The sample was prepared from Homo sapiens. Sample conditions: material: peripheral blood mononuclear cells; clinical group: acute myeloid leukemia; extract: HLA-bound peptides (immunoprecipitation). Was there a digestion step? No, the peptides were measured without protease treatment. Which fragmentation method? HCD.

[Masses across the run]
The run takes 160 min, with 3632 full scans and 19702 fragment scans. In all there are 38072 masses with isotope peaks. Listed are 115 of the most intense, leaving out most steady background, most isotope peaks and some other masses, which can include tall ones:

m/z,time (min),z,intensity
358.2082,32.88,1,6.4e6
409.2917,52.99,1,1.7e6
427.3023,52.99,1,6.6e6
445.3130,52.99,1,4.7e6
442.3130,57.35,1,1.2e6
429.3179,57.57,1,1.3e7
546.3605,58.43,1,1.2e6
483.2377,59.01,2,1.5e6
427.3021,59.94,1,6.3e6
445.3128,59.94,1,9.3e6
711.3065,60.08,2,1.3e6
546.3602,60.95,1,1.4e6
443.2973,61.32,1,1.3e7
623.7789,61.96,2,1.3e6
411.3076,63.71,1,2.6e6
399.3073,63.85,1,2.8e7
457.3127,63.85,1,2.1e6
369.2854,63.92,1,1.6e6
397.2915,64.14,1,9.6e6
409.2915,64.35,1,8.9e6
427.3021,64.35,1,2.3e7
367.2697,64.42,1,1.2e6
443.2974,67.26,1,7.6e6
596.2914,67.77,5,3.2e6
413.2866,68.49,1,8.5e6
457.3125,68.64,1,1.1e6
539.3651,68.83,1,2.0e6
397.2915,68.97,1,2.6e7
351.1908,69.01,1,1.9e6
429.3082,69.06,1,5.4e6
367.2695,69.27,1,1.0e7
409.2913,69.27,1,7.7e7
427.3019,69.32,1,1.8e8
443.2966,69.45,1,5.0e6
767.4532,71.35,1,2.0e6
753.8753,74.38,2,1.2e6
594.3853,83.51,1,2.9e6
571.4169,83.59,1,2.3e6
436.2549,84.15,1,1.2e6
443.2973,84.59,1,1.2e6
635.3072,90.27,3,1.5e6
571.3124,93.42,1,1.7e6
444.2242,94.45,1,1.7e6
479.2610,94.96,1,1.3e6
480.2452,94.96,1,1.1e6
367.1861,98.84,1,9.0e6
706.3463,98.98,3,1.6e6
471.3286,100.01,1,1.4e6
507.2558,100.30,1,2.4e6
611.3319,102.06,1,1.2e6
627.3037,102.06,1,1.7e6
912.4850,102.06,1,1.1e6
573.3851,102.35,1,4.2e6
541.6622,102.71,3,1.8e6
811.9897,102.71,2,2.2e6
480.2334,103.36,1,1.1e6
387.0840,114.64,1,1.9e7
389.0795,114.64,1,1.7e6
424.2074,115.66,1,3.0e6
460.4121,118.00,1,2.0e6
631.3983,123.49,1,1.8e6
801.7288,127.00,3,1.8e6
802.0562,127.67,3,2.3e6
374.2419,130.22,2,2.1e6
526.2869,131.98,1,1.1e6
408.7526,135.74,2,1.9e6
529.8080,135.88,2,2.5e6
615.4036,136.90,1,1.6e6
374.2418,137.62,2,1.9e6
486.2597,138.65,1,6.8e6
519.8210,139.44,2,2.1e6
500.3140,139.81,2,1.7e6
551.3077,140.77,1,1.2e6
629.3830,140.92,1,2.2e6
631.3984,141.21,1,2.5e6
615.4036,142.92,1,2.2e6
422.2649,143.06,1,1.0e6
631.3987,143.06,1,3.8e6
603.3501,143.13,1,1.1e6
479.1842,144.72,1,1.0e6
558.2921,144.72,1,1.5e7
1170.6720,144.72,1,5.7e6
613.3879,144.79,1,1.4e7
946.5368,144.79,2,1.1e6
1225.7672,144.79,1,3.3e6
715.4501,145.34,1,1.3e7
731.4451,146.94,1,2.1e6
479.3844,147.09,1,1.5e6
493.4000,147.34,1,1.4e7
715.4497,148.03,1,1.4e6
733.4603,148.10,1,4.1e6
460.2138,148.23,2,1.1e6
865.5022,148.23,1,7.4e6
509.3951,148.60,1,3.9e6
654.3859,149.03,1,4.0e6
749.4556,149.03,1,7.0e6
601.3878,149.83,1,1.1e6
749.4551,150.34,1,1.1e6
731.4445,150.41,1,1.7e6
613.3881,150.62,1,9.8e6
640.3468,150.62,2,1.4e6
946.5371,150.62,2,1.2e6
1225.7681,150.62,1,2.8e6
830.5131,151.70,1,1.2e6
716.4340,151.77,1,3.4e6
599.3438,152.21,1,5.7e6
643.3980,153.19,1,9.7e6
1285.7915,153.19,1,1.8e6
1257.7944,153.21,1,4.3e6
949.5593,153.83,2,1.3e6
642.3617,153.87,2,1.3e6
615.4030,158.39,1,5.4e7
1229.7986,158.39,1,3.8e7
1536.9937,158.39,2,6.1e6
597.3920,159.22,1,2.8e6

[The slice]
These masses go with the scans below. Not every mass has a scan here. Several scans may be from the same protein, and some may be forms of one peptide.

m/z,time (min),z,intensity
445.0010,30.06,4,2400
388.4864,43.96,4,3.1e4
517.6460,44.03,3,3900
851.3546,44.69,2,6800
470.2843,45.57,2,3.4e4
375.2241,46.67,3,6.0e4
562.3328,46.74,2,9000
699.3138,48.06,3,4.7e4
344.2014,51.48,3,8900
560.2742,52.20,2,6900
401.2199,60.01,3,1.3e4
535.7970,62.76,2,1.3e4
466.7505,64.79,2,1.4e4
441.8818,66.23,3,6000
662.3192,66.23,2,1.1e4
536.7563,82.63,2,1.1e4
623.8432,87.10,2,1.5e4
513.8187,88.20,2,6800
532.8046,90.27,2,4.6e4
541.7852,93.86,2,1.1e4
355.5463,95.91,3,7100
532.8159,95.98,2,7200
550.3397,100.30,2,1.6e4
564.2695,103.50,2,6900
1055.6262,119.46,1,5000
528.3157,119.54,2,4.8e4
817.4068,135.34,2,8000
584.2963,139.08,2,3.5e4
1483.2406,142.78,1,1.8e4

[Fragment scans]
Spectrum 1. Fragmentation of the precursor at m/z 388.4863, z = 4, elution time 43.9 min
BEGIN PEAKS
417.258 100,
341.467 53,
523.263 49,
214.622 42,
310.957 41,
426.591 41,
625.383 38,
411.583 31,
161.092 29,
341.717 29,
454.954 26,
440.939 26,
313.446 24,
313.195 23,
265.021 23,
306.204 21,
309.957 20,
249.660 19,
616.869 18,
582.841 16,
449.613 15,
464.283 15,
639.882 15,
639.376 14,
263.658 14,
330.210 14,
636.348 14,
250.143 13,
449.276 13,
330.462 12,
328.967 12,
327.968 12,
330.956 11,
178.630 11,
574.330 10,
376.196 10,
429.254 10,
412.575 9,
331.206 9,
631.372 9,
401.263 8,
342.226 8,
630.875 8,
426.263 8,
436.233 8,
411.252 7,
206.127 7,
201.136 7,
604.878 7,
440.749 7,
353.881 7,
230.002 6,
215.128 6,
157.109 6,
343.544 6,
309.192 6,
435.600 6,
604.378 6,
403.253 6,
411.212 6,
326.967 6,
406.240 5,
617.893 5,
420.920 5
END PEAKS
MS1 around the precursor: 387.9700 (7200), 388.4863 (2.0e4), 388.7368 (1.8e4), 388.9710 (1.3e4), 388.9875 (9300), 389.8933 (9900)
Candidate sequences:
- RRDAPAGRKVGLIAA, probability 99%
Fragment ions: 214.622 -> b3++; 426.591 -> b12+++; 161.092 -> y2; 582.841 -> b11++; 464.283 -> b13+++; 639.882 -> b12++ M+1; 639.376 -> b12++; 250.143 -> b4++; 574.330 -> b11-NH3++; 631.372 -> b12-NH3++ M+1; 630.875 -> b12-NH3++; 440.749 -> b8++; 157.109 -> b2++; 411.212 -> b3-NH3

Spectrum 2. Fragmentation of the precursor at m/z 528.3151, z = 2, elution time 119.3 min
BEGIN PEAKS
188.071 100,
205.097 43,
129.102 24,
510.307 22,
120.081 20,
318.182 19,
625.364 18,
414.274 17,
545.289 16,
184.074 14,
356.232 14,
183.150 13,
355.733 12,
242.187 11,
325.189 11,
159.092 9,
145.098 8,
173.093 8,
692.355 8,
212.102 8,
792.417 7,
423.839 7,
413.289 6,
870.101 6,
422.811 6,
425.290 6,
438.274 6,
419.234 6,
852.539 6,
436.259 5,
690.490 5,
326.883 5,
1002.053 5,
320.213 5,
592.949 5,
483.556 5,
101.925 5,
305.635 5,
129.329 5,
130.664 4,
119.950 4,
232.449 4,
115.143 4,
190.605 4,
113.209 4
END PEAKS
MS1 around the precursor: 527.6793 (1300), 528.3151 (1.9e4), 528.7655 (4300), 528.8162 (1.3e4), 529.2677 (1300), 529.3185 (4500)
Candidate sequences:
- KLNPALTLW, probability 99%
Fragment ions: 205.097 -> y1; 318.182 -> y2; 356.232 -> b3; 242.187 -> b2; 325.189 -> internal-LNP; 159.092 -> imm. W; 419.234 -> y3; 436.259 -> b4-NH3

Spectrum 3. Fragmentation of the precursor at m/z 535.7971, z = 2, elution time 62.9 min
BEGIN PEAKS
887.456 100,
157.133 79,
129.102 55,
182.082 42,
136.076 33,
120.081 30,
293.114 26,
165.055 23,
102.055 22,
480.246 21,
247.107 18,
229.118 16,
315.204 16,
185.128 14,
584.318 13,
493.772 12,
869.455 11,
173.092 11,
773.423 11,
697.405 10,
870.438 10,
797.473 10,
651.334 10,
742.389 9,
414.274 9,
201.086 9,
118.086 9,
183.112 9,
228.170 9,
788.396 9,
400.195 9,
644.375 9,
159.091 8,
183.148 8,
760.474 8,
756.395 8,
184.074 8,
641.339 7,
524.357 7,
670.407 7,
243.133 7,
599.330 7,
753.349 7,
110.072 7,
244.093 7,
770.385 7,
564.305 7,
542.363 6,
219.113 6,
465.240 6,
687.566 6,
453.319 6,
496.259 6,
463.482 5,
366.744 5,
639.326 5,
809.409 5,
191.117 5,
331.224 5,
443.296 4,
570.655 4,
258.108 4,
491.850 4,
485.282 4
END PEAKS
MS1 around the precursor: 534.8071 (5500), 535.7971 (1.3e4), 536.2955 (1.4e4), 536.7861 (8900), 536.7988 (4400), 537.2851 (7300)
Candidate sequences:
- KSVKVFAEY, probability 99%
Fragment ions: 182.082 -> y1; 136.076 -> imm. Y; 120.081 -> imm. F; 293.114 -> y2-H2O; 102.055 -> imm. E; 315.204 -> b3; 414.274 -> internal-SVKV; 760.474 -> b7; 756.395 -> y6; 524.357 -> b5-H2O; 542.363 -> b5; 443.296 -> b4

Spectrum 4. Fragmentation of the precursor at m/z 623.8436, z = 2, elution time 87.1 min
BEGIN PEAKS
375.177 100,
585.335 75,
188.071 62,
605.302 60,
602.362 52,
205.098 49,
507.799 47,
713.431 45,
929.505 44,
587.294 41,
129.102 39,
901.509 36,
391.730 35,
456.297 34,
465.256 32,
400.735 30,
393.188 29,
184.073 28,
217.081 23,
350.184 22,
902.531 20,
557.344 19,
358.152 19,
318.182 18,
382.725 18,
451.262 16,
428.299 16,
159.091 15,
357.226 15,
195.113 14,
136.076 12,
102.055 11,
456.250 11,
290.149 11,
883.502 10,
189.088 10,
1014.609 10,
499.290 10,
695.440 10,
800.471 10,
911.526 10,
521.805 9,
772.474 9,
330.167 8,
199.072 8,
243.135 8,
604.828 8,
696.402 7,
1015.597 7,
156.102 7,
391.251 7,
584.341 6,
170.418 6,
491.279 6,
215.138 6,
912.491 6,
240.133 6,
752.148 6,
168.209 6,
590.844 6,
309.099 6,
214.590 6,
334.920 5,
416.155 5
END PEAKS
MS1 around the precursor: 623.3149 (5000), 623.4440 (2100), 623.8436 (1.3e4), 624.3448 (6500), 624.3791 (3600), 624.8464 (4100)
Candidate sequences:
- RSIVEKSELW, probability 99%
Fragment ions: 585.335 -> b5; 205.098 -> y1; 713.431 -> b6; 929.505 -> b8; 901.509 -> a8; 391.730 -> b7-H2O++; 456.297 -> b4; 465.256 -> b8++; 400.735 -> b7++; 557.344 -> a5; 318.182 -> y2; 428.299 -> a4; 159.091 -> imm. W; 357.226 -> b3; 102.055 -> imm. E; 456.250 -> b8-H2O++; 800.471 -> b7; 521.805 -> b9++; 330.167 -> internal-SEL; 696.402 -> b6-NH3

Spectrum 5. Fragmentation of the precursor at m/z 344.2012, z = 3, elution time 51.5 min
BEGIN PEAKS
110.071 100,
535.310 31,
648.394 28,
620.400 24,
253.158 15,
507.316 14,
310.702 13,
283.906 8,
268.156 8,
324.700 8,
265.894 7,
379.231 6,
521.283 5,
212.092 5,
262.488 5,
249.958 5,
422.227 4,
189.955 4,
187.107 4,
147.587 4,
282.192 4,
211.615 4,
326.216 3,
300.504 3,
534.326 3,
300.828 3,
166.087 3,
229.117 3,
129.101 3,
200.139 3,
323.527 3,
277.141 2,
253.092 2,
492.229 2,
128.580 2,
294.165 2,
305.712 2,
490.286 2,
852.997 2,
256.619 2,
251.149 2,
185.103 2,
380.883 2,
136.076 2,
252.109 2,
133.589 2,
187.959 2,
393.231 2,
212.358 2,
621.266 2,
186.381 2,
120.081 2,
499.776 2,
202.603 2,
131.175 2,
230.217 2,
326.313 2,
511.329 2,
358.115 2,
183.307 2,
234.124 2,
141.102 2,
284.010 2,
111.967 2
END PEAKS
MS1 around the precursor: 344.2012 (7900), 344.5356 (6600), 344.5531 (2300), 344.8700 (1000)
Candidate sequences:
- HRAGLLHNI, probability 95%
Fragment ions: 110.071 -> imm. H; 535.310 -> b5; 648.394 -> b6; 620.400 -> a6; 507.316 -> a5; 268.156 -> b5++; 324.700 -> b6++; 422.227 -> b4; 147.587 -> b2++; 211.615 -> b4++; 229.117 -> y2-NH3; 277.141 -> b2-NH3; 294.165 -> b2; 251.149 -> internal-LH; 252.109 -> internal-HN; 393.231 -> b7++

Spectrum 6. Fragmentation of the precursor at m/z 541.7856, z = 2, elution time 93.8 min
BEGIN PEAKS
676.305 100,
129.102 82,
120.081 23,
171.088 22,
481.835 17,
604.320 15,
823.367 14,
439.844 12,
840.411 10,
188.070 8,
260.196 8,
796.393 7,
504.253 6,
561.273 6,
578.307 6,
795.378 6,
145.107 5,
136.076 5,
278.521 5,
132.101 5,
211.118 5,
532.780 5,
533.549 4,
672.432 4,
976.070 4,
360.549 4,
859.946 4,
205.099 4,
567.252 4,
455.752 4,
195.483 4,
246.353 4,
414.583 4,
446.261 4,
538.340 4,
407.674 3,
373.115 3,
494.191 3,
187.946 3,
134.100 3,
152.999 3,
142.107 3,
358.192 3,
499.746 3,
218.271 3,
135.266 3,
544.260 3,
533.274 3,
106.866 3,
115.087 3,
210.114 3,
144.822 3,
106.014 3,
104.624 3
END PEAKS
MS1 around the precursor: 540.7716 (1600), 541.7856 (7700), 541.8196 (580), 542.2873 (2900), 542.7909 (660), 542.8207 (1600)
Candidate sequences:
- ARFEGDFKL, probability 99%
Fragment ions: 676.305 -> b6; 120.081 -> imm. F; 823.367 -> b7; 260.196 -> y2; 504.253 -> b4; 561.273 -> b5; 795.378 -> a7; 132.101 -> y1; 211.118 -> b2-NH3; 532.780 -> parent-H2O++; 533.274 -> parent-NH3++

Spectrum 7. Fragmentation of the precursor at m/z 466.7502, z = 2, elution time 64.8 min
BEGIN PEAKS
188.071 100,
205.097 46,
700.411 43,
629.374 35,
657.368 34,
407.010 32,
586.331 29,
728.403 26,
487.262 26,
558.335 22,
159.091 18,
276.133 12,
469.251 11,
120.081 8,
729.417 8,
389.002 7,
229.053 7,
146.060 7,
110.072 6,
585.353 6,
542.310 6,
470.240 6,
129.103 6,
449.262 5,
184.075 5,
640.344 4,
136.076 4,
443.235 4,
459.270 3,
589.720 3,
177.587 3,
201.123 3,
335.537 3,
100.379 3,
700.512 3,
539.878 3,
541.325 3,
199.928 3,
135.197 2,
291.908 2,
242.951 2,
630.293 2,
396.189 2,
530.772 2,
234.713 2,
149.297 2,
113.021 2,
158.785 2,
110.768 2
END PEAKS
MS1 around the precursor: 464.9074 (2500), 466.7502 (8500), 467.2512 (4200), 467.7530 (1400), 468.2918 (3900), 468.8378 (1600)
Candidate sequences:
- RSAATVAAW, probability 99%
Fragment ions: 205.097 -> y1; 700.411 -> a8; 629.374 -> a7; 657.368 -> b7; 586.331 -> b6; 728.403 -> b8; 487.262 -> b5; 558.335 -> a6; 159.091 -> imm. W; 276.133 -> y2; 469.251 -> b5-H2O; 470.240 -> b5-NH3; 640.344 -> b7-NH3; 459.270 -> a5

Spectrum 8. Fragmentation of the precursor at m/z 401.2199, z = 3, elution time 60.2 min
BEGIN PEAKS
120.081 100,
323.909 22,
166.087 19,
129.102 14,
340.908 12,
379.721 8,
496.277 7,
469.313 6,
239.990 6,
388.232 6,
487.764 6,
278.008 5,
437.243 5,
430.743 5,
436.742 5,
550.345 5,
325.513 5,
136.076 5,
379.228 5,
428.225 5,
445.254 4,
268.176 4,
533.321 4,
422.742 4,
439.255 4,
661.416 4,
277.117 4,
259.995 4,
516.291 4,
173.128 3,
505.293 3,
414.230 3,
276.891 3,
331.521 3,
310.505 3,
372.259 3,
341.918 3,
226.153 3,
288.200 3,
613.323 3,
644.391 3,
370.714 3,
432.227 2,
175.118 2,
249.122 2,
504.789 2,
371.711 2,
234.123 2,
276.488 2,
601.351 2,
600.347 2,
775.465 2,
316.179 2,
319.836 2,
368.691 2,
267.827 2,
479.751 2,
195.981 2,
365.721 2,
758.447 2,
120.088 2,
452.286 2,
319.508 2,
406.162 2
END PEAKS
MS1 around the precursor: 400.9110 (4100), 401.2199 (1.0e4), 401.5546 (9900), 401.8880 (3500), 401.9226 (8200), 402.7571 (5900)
Candidate sequences:
- KRFTKNNFF, probability 99%
Fragment ions: 120.081 -> imm. F; 166.087 -> y1; 379.721 -> b6-NH3++; 388.232 -> b6++; 437.243 -> b7-NH3++ M+1; 436.742 -> b7-NH3++; 379.228 -> b6-H2O++; 445.254 -> b7++; 268.176 -> b2-NH3; 533.321 -> b4; 661.416 -> b5; 516.291 -> b4-NH3; 644.391 -> b5-NH3; 249.122 -> internal-FT; 775.465 -> b6

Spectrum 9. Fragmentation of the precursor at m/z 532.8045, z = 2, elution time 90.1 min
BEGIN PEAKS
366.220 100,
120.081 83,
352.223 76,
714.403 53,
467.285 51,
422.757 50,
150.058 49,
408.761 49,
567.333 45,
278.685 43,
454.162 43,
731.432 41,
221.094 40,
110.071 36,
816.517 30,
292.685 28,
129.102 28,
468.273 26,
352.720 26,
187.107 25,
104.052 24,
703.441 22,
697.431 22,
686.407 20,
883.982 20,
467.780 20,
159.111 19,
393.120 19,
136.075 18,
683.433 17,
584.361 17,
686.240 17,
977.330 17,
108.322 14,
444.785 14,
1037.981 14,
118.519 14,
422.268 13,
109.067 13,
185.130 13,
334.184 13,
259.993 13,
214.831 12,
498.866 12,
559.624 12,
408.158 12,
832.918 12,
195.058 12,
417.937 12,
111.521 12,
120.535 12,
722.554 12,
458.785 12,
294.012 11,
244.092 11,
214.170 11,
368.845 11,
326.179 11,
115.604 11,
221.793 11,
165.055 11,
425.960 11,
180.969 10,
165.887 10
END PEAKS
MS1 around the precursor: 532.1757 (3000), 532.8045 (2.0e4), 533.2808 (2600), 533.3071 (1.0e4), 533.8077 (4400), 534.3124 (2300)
Candidate sequences:
- RRATVFLAM, probability 80%
Fragment ions: 366.220 -> b6++; 120.081 -> imm. F; 714.403 -> b6-NH3; 467.285 -> b4-H2O; 422.757 -> b7++; 150.058 -> y1; 567.333 -> b5-NH3; 731.432 -> b6; 221.094 -> y2; 292.685 -> b5++; 468.273 -> b4-NH3; 104.052 -> imm. M; 703.441 -> a6; 584.361 -> b5; 185.130 -> internal-LA; 334.184 -> y3

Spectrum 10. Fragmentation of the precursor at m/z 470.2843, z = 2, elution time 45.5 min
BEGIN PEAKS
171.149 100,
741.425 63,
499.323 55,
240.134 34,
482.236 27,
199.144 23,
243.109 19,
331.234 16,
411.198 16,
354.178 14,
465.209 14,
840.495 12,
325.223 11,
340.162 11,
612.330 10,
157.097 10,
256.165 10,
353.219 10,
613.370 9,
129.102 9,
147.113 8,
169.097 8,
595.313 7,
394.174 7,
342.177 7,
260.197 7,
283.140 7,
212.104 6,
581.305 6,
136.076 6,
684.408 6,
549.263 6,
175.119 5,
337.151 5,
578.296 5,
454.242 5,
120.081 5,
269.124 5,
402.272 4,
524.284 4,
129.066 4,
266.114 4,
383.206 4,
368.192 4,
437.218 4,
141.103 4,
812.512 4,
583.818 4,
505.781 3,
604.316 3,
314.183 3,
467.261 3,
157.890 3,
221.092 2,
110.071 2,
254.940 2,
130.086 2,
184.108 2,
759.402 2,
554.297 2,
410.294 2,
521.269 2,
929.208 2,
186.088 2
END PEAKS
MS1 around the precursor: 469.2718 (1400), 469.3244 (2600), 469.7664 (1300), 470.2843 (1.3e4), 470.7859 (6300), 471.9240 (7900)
Candidate sequences:
- VVGGQAPKAI, probability 80%
- VVGGQPAKAI, probability 15%
Fragment ions for the leading candidate: 171.149 -> a2; 741.425 -> y8; 499.323 -> y5; 199.144 -> b2; 243.109 -> internal-GGQ; 331.234 -> y3; 354.178 -> internal-GQAP; 840.495 -> y9; 157.097 -> internal-VG; 256.165 -> b3; 129.102 -> internal-VG-CO; 169.097 -> internal-AP; 342.177 -> internal-VGGQ; 684.408 -> y7; 141.103 -> internal-AP-CO; 186.088 -> internal-GQ

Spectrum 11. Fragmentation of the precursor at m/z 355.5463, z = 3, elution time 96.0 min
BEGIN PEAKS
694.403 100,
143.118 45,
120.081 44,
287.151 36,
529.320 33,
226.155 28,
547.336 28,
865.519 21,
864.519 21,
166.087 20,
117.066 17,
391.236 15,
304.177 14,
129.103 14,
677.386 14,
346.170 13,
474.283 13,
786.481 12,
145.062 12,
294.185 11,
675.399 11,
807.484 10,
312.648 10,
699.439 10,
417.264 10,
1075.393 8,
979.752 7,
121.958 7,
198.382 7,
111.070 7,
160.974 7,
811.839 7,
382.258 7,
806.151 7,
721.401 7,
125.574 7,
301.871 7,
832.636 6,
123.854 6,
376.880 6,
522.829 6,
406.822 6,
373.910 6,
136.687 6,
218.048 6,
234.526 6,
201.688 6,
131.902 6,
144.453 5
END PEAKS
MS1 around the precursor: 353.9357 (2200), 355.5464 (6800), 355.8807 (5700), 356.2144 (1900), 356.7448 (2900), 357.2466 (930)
Candidate sequences:
- ISGIFRPKF, probability 99%
Fragment ions: 694.403 -> y5; 120.081 -> imm. F; 547.336 -> y4; 865.519 -> y7 M+1; 864.519 -> y7; 166.087 -> y1; 391.236 -> y3; 677.386 -> y5-NH3; 474.283 -> internal-GIFR; 294.185 -> y2; 807.484 -> y6; 417.264 -> internal-IFR; 382.258 -> internal-RPK

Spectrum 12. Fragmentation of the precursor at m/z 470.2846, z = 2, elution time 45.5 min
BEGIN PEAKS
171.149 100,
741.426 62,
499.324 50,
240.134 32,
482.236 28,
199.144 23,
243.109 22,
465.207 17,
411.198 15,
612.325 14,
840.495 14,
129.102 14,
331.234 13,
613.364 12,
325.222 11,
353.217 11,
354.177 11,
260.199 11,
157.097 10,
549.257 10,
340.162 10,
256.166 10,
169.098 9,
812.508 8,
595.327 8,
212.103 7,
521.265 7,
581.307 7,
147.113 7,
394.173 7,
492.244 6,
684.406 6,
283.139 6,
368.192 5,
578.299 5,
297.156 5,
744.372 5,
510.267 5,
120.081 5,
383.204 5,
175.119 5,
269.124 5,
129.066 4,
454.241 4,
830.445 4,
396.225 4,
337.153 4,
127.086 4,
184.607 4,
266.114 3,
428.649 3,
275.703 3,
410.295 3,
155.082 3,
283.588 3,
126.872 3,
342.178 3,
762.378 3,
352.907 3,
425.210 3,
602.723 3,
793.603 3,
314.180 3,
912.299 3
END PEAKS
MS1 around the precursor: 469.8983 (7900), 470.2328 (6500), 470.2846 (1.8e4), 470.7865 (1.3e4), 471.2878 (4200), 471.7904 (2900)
Candidate sequences:
- VVGGQAPKAI, probability 95%
Fragment ions: 171.149 -> a2; 741.426 -> y8; 499.324 -> y5; 199.144 -> b2; 243.109 -> internal-GGQ; 840.495 -> y9; 129.102 -> internal-VG-CO; 331.234 -> y3; 354.177 -> internal-GQAP; 157.097 -> internal-VG; 256.166 -> b3; 169.098 -> internal-AP; 684.406 -> y7; 297.156 -> internal-QAP; 396.225 -> b9-NH3++; 342.178 -> internal-VGGQ

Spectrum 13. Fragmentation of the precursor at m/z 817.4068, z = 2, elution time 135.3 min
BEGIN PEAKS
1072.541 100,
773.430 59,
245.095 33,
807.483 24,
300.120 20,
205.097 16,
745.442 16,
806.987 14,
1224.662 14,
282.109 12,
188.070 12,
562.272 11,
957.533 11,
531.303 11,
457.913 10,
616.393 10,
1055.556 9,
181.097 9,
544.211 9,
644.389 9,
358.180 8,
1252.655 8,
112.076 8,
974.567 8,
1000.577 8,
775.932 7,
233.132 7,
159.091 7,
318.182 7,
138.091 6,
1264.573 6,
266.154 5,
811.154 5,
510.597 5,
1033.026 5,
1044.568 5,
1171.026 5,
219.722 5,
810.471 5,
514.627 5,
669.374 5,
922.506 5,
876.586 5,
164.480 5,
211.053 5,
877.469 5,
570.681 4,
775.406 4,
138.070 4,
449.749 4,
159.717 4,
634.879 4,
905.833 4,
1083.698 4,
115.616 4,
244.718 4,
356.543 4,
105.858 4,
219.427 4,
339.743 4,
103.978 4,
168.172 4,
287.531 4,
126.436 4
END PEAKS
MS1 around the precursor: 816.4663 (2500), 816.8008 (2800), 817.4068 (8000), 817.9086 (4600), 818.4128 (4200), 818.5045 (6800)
Candidate sequences:
- RVFQLEPSDPM[+15.9949]LW, probability 98%
Fragment ions: 1072.541 -> b9; 773.430 -> b6; 300.120 -> internal-PSD; 205.097 -> y1; 745.442 -> a6; 282.109 -> internal-PSD-H2O; 562.272 -> y4; 531.303 -> b4; 616.393 -> a5; 544.211 -> internal-PSDPM[+15.9949]; 644.389 -> b5; 358.180 -> internal-PM[+15.9949]L; 159.091 -> imm. W; 318.182 -> y2

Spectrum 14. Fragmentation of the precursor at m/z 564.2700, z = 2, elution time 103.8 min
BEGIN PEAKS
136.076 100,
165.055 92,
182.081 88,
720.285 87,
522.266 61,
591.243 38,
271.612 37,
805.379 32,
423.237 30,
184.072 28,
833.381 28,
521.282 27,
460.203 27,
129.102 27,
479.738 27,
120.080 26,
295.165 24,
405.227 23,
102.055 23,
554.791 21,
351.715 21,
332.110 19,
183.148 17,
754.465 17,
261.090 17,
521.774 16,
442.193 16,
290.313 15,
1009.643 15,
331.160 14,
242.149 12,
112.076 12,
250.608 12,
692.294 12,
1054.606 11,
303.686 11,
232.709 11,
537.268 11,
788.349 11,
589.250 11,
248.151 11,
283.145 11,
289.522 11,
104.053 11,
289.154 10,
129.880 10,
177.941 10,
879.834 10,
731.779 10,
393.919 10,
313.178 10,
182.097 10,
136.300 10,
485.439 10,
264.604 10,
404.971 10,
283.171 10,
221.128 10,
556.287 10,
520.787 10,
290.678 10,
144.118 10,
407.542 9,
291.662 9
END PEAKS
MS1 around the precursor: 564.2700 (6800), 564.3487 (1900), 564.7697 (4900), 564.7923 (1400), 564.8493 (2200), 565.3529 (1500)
Candidate sequences:
- KSDEMELLY, probability 95%
Fragment ions: 136.076 -> imm. Y; 182.081 -> y1; 720.285 -> b6; 591.243 -> b5; 460.203 -> b4; 295.165 -> y2; 102.055 -> imm. E; 332.110 -> internal-SDE; 442.193 -> b4-H2O; 331.160 -> b3; 692.294 -> a6; 104.053 -> imm. M

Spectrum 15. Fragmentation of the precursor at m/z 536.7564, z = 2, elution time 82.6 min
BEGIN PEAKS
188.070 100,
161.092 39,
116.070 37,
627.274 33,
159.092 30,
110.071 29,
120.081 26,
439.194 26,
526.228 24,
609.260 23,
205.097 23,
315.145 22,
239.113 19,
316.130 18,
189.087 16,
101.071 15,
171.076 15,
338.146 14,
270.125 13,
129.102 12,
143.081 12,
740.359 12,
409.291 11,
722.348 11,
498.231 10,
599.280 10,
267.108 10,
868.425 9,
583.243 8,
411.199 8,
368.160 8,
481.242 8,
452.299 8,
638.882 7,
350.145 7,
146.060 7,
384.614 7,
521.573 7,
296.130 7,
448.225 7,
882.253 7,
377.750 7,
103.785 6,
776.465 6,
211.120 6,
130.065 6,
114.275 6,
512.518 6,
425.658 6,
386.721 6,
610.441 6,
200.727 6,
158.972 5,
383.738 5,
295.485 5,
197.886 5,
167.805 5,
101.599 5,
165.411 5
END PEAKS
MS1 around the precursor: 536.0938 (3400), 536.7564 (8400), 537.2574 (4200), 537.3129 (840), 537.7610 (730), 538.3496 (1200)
Candidate sequences:
- STAEHTLQW, probability 99%
Fragment ions: 161.092 -> a2; 627.274 -> b6; 159.092 -> imm. W; 110.071 -> imm. H; 439.194 -> internal-TAEH; 526.228 -> b5; 609.260 -> b6-H2O; 205.097 -> y1; 315.145 -> y2-H2O; 316.130 -> y2-NH3; 189.087 -> b2; 101.071 -> imm. Q; 171.076 -> b2-H2O; 338.146 -> internal-AEH; 740.359 -> b7; 722.348 -> b7-H2O; 498.231 -> a5; 599.280 -> a6; 868.425 -> b8; 368.160 -> internal-EHT; 481.242 -> internal-EHTL; 350.145 -> internal-EHT-H2O

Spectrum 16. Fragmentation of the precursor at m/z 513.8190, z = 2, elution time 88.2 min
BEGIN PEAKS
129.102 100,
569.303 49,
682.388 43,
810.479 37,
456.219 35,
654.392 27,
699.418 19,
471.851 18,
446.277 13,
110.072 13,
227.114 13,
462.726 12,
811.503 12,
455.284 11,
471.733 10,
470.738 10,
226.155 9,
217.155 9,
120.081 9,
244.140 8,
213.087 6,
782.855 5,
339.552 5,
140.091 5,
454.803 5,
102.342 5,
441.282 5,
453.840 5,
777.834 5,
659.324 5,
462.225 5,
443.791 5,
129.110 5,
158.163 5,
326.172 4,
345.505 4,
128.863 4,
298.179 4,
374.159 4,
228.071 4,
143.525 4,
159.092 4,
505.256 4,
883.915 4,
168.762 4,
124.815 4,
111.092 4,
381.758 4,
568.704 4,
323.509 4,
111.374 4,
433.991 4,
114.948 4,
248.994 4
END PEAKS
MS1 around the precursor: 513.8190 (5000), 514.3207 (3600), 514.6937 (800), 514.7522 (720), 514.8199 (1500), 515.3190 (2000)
Candidate sequences:
- SRPDLLKVV, probability 99%
Fragment ions: 569.303 -> b5; 682.388 -> b6; 810.479 -> b7; 456.219 -> b4; 654.392 -> a6; 446.277 -> b8-H2O++; 227.114 -> b2-NH3; 455.284 -> b8++; 217.155 -> y2; 244.140 -> b2; 326.172 -> internal-PDL

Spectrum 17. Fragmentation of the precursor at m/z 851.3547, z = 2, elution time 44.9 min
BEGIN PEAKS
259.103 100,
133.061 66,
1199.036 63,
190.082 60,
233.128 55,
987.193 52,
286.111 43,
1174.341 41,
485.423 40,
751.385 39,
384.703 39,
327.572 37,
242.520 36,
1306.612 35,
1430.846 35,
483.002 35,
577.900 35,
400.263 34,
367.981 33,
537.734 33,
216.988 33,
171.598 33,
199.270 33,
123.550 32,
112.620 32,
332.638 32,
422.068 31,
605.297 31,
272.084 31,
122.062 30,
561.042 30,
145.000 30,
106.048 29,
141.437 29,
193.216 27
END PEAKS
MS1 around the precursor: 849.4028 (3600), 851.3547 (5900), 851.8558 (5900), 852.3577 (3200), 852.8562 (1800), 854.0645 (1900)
Candidate sequences: none found

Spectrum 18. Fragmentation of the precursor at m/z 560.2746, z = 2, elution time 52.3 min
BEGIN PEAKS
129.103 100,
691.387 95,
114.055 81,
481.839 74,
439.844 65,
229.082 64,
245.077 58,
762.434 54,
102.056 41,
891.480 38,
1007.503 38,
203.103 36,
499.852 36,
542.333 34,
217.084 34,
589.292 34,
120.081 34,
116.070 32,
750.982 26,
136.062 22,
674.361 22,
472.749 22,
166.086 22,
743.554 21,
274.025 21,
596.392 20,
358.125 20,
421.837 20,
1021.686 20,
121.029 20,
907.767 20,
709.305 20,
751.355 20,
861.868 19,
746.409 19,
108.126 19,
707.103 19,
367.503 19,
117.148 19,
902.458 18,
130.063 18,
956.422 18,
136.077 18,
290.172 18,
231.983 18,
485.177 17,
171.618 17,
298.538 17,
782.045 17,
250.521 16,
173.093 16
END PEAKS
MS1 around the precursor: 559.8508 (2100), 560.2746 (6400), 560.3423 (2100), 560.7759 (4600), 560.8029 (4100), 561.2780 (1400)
Candidate sequences:
- [+42.0106]-ADEAPRKGSF, probability 85%
Fragment ions: 691.387 -> y6; 114.055 -> b1; 229.082 -> b2; 762.434 -> y7; 102.056 -> imm. E; 891.480 -> y8; 120.081 -> imm. F; 674.361 -> y6-NH3; 166.086 -> y1; 358.125 -> b3

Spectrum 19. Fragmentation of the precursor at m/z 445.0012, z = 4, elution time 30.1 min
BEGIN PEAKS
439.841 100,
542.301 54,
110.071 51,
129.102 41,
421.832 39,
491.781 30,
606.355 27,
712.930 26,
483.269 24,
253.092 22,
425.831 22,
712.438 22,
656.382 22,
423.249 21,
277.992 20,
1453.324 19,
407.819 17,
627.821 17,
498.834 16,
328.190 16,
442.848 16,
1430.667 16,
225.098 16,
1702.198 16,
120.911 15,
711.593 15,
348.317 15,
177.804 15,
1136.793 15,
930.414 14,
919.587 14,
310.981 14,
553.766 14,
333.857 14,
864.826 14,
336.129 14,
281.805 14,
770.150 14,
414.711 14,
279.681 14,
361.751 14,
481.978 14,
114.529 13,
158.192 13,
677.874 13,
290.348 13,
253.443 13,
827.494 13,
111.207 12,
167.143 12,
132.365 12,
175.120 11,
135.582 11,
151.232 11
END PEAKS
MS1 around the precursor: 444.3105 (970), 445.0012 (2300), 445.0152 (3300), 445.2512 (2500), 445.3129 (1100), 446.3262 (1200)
Candidate sequences:
- TDHLVKTHTRVSVQR, probability 90%
Fragment ions: 542.301 -> y9++; 110.071 -> imm. H; 491.781 -> y8++; 606.355 -> y10++; 483.269 -> y8-NH3++; 712.438 -> y12++; 423.249 -> y7++; 328.190 -> y8+++; 336.129 -> b3-H2O; 827.494 -> y7-H2O; 175.120 -> y1

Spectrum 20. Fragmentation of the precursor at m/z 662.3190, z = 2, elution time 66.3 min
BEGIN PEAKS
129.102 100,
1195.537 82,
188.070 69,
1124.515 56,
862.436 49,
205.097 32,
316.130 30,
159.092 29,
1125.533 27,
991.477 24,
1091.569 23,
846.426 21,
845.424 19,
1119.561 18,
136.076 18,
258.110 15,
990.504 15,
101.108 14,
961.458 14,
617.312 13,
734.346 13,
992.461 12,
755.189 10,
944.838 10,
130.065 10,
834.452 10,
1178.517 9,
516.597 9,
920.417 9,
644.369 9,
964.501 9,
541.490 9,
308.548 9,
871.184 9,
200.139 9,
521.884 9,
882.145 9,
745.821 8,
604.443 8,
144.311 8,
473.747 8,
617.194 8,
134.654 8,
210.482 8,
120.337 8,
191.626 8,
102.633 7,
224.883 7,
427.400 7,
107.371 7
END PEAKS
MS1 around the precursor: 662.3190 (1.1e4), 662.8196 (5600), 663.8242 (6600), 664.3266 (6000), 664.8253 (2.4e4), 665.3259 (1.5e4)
Candidate sequences:
- KAYDRVEQEW, probability 99%
Fragment ions: 1195.537 -> y9; 1124.515 -> y8; 862.436 -> b7; 205.097 -> y1; 316.130 -> y2-H2O; 159.092 -> imm. W; 846.426 -> y6; 845.424 -> b7-NH3; 1119.561 -> b9; 136.076 -> imm. Y; 258.110 -> internal-EQ; 990.504 -> b8; 101.108 -> a1; 617.312 -> b5-NH3; 834.452 -> a7; 1178.517 -> y9-NH3; 200.139 -> b2

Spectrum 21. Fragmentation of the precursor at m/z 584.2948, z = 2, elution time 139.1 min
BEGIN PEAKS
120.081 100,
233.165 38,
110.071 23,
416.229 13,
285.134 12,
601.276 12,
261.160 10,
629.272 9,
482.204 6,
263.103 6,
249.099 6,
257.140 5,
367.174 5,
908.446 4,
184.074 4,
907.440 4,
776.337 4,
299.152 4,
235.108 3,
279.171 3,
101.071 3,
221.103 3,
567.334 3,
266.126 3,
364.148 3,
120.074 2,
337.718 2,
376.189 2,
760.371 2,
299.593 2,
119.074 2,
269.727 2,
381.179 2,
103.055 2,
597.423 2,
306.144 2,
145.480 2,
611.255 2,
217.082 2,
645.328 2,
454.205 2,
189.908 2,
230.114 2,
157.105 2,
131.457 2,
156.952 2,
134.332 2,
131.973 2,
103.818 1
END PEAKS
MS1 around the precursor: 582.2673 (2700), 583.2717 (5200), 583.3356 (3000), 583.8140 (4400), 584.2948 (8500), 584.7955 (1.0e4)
Candidate sequences:
- FLFDTQHFI, probability 98%
Fragment ions: 120.081 -> imm. F; 233.165 -> a2; 110.071 -> imm. H; 416.229 -> y3; 285.134 -> internal-HF; 261.160 -> b2; 263.103 -> internal-FD; 257.140 -> internal-HF-CO; 367.174 -> internal-TQH; 908.446 -> y7 M+1; 907.440 -> y7; 235.108 -> internal-FD-CO; 279.171 -> y2; 101.071 -> imm. Q; 266.126 -> internal-QH; 364.148 -> internal-FDT; 376.189 -> internal-LFD; 760.371 -> y6; 217.082 -> internal-DT; 645.328 -> y5; 230.114 -> internal-TQ

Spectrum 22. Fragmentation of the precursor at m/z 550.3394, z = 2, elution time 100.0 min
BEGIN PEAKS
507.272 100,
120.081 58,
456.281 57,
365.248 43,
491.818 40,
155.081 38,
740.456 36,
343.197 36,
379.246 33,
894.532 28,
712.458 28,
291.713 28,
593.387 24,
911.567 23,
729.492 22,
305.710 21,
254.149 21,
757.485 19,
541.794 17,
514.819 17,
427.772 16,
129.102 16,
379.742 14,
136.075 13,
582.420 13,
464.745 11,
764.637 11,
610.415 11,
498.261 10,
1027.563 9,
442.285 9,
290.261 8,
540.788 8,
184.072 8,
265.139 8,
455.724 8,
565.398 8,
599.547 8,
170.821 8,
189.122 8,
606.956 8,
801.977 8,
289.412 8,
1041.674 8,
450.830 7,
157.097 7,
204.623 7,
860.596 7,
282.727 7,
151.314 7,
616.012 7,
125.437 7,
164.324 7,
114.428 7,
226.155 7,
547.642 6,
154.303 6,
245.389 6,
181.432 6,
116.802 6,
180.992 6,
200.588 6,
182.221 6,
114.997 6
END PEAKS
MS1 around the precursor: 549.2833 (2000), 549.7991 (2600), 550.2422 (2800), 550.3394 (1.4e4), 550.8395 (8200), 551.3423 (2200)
Candidate sequences: unknown

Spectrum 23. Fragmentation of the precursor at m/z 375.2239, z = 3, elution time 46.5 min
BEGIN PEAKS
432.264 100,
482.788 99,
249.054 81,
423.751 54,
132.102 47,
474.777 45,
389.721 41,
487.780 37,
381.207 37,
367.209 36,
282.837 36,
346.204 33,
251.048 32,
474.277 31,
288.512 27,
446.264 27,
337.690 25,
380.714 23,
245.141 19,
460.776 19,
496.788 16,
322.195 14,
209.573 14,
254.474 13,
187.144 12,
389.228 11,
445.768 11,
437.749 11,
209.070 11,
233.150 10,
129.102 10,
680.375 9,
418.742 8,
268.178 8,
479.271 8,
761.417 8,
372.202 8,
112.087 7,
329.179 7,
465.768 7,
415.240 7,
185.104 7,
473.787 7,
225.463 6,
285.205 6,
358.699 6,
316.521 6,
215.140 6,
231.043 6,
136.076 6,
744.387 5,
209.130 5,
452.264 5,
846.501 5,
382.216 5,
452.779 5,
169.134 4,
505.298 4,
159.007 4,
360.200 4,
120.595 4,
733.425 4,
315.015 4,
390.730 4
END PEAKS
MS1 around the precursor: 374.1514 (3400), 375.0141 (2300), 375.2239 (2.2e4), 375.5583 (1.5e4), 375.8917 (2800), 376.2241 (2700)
Candidate sequences:
- KRYSRSLTI, probability 99%
Fragment ions: 132.102 -> y1; 389.721 -> b6++; 487.780 -> b8-H2O++; 381.207 -> b6-NH3++; 346.204 -> b5++; 446.264 -> b7++; 337.690 -> b5-NH3++; 380.714 -> b6-H2O++; 496.788 -> b8++; 437.749 -> b7-NH3++; 233.150 -> y2; 268.178 -> b2-NH3; 112.087 -> imm. R-NH3; 285.205 -> b2; 215.140 -> y2-H2O; 136.076 -> imm. Y

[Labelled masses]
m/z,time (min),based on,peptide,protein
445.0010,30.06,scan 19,TDHLVKTHTRVSVQR,RPS2
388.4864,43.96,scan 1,RRDAPAGRKVGLIAA,RPL8
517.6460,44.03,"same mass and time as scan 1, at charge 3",RRDAPAGRKVGLIAA,RPL8
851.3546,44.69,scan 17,unlabelled,-
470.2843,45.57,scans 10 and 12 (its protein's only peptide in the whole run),VVGGQAPKAI,KLHL3 (or a close relative) (rests on one peptide)
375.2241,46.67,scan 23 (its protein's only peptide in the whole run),KRYSRSLTI,TBCB (rests on one peptide)
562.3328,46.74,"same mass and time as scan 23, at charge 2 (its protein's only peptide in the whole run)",KRYSRSLTI,TBCB (rests on one peptide)
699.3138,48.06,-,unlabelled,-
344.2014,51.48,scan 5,HRAGLLHNI,PRKDC
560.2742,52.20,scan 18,[+42.0106]-ADEAPRKGSF,CUL4A
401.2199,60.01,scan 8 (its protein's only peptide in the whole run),KRFTKNNFF,USP39 (rests on one peptide)
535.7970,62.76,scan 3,KSVKVFAEY,HEATR1
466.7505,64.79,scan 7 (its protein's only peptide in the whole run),RSAATVAAW,TRPC4AP (rests on one peptide)
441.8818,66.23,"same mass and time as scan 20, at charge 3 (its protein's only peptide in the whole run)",KAYDRVEQEW,DYRK1A (rests on one peptide)
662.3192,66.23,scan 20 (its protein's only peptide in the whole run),KAYDRVEQEW,DYRK1A (rests on one peptide)
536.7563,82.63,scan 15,STAEHTLQW,UBA7
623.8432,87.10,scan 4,RSIVEKSELW,ITPR1
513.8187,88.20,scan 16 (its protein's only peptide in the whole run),SRPDLLKVV,CDK5RAP2 (rests on one peptide)
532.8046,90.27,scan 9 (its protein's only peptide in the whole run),RRATVFLAM (uncertain),"DNAJC3, if the peptide is right (rests on one peptide)"
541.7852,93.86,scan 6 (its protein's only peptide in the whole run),ARFEGDFKL,CHST10 (rests on one peptide)
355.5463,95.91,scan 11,ISGIFRPKF,FES
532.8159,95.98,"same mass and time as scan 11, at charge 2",ISGIFRPKF,FES
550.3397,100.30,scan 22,unlabelled,-
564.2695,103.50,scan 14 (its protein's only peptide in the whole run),KSDEMELLY,BRD9 (rests on one peptide)
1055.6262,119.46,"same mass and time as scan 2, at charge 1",KLNPALTLW,TDRD12
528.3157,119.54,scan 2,KLNPALTLW,TDRD12
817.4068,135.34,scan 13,RVFQLEPSDPM[+15.9949]LW,MAP3K1
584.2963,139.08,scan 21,FLFDTQHFI,HEATR1
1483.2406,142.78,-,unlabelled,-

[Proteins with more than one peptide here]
- Scans 3 and 21: 2 peptides of HEAT repeat-containing protein 1 (HEATR1, Q9H583). These scans cover residues 198-206 and 2003-2011 of its 2144 residues.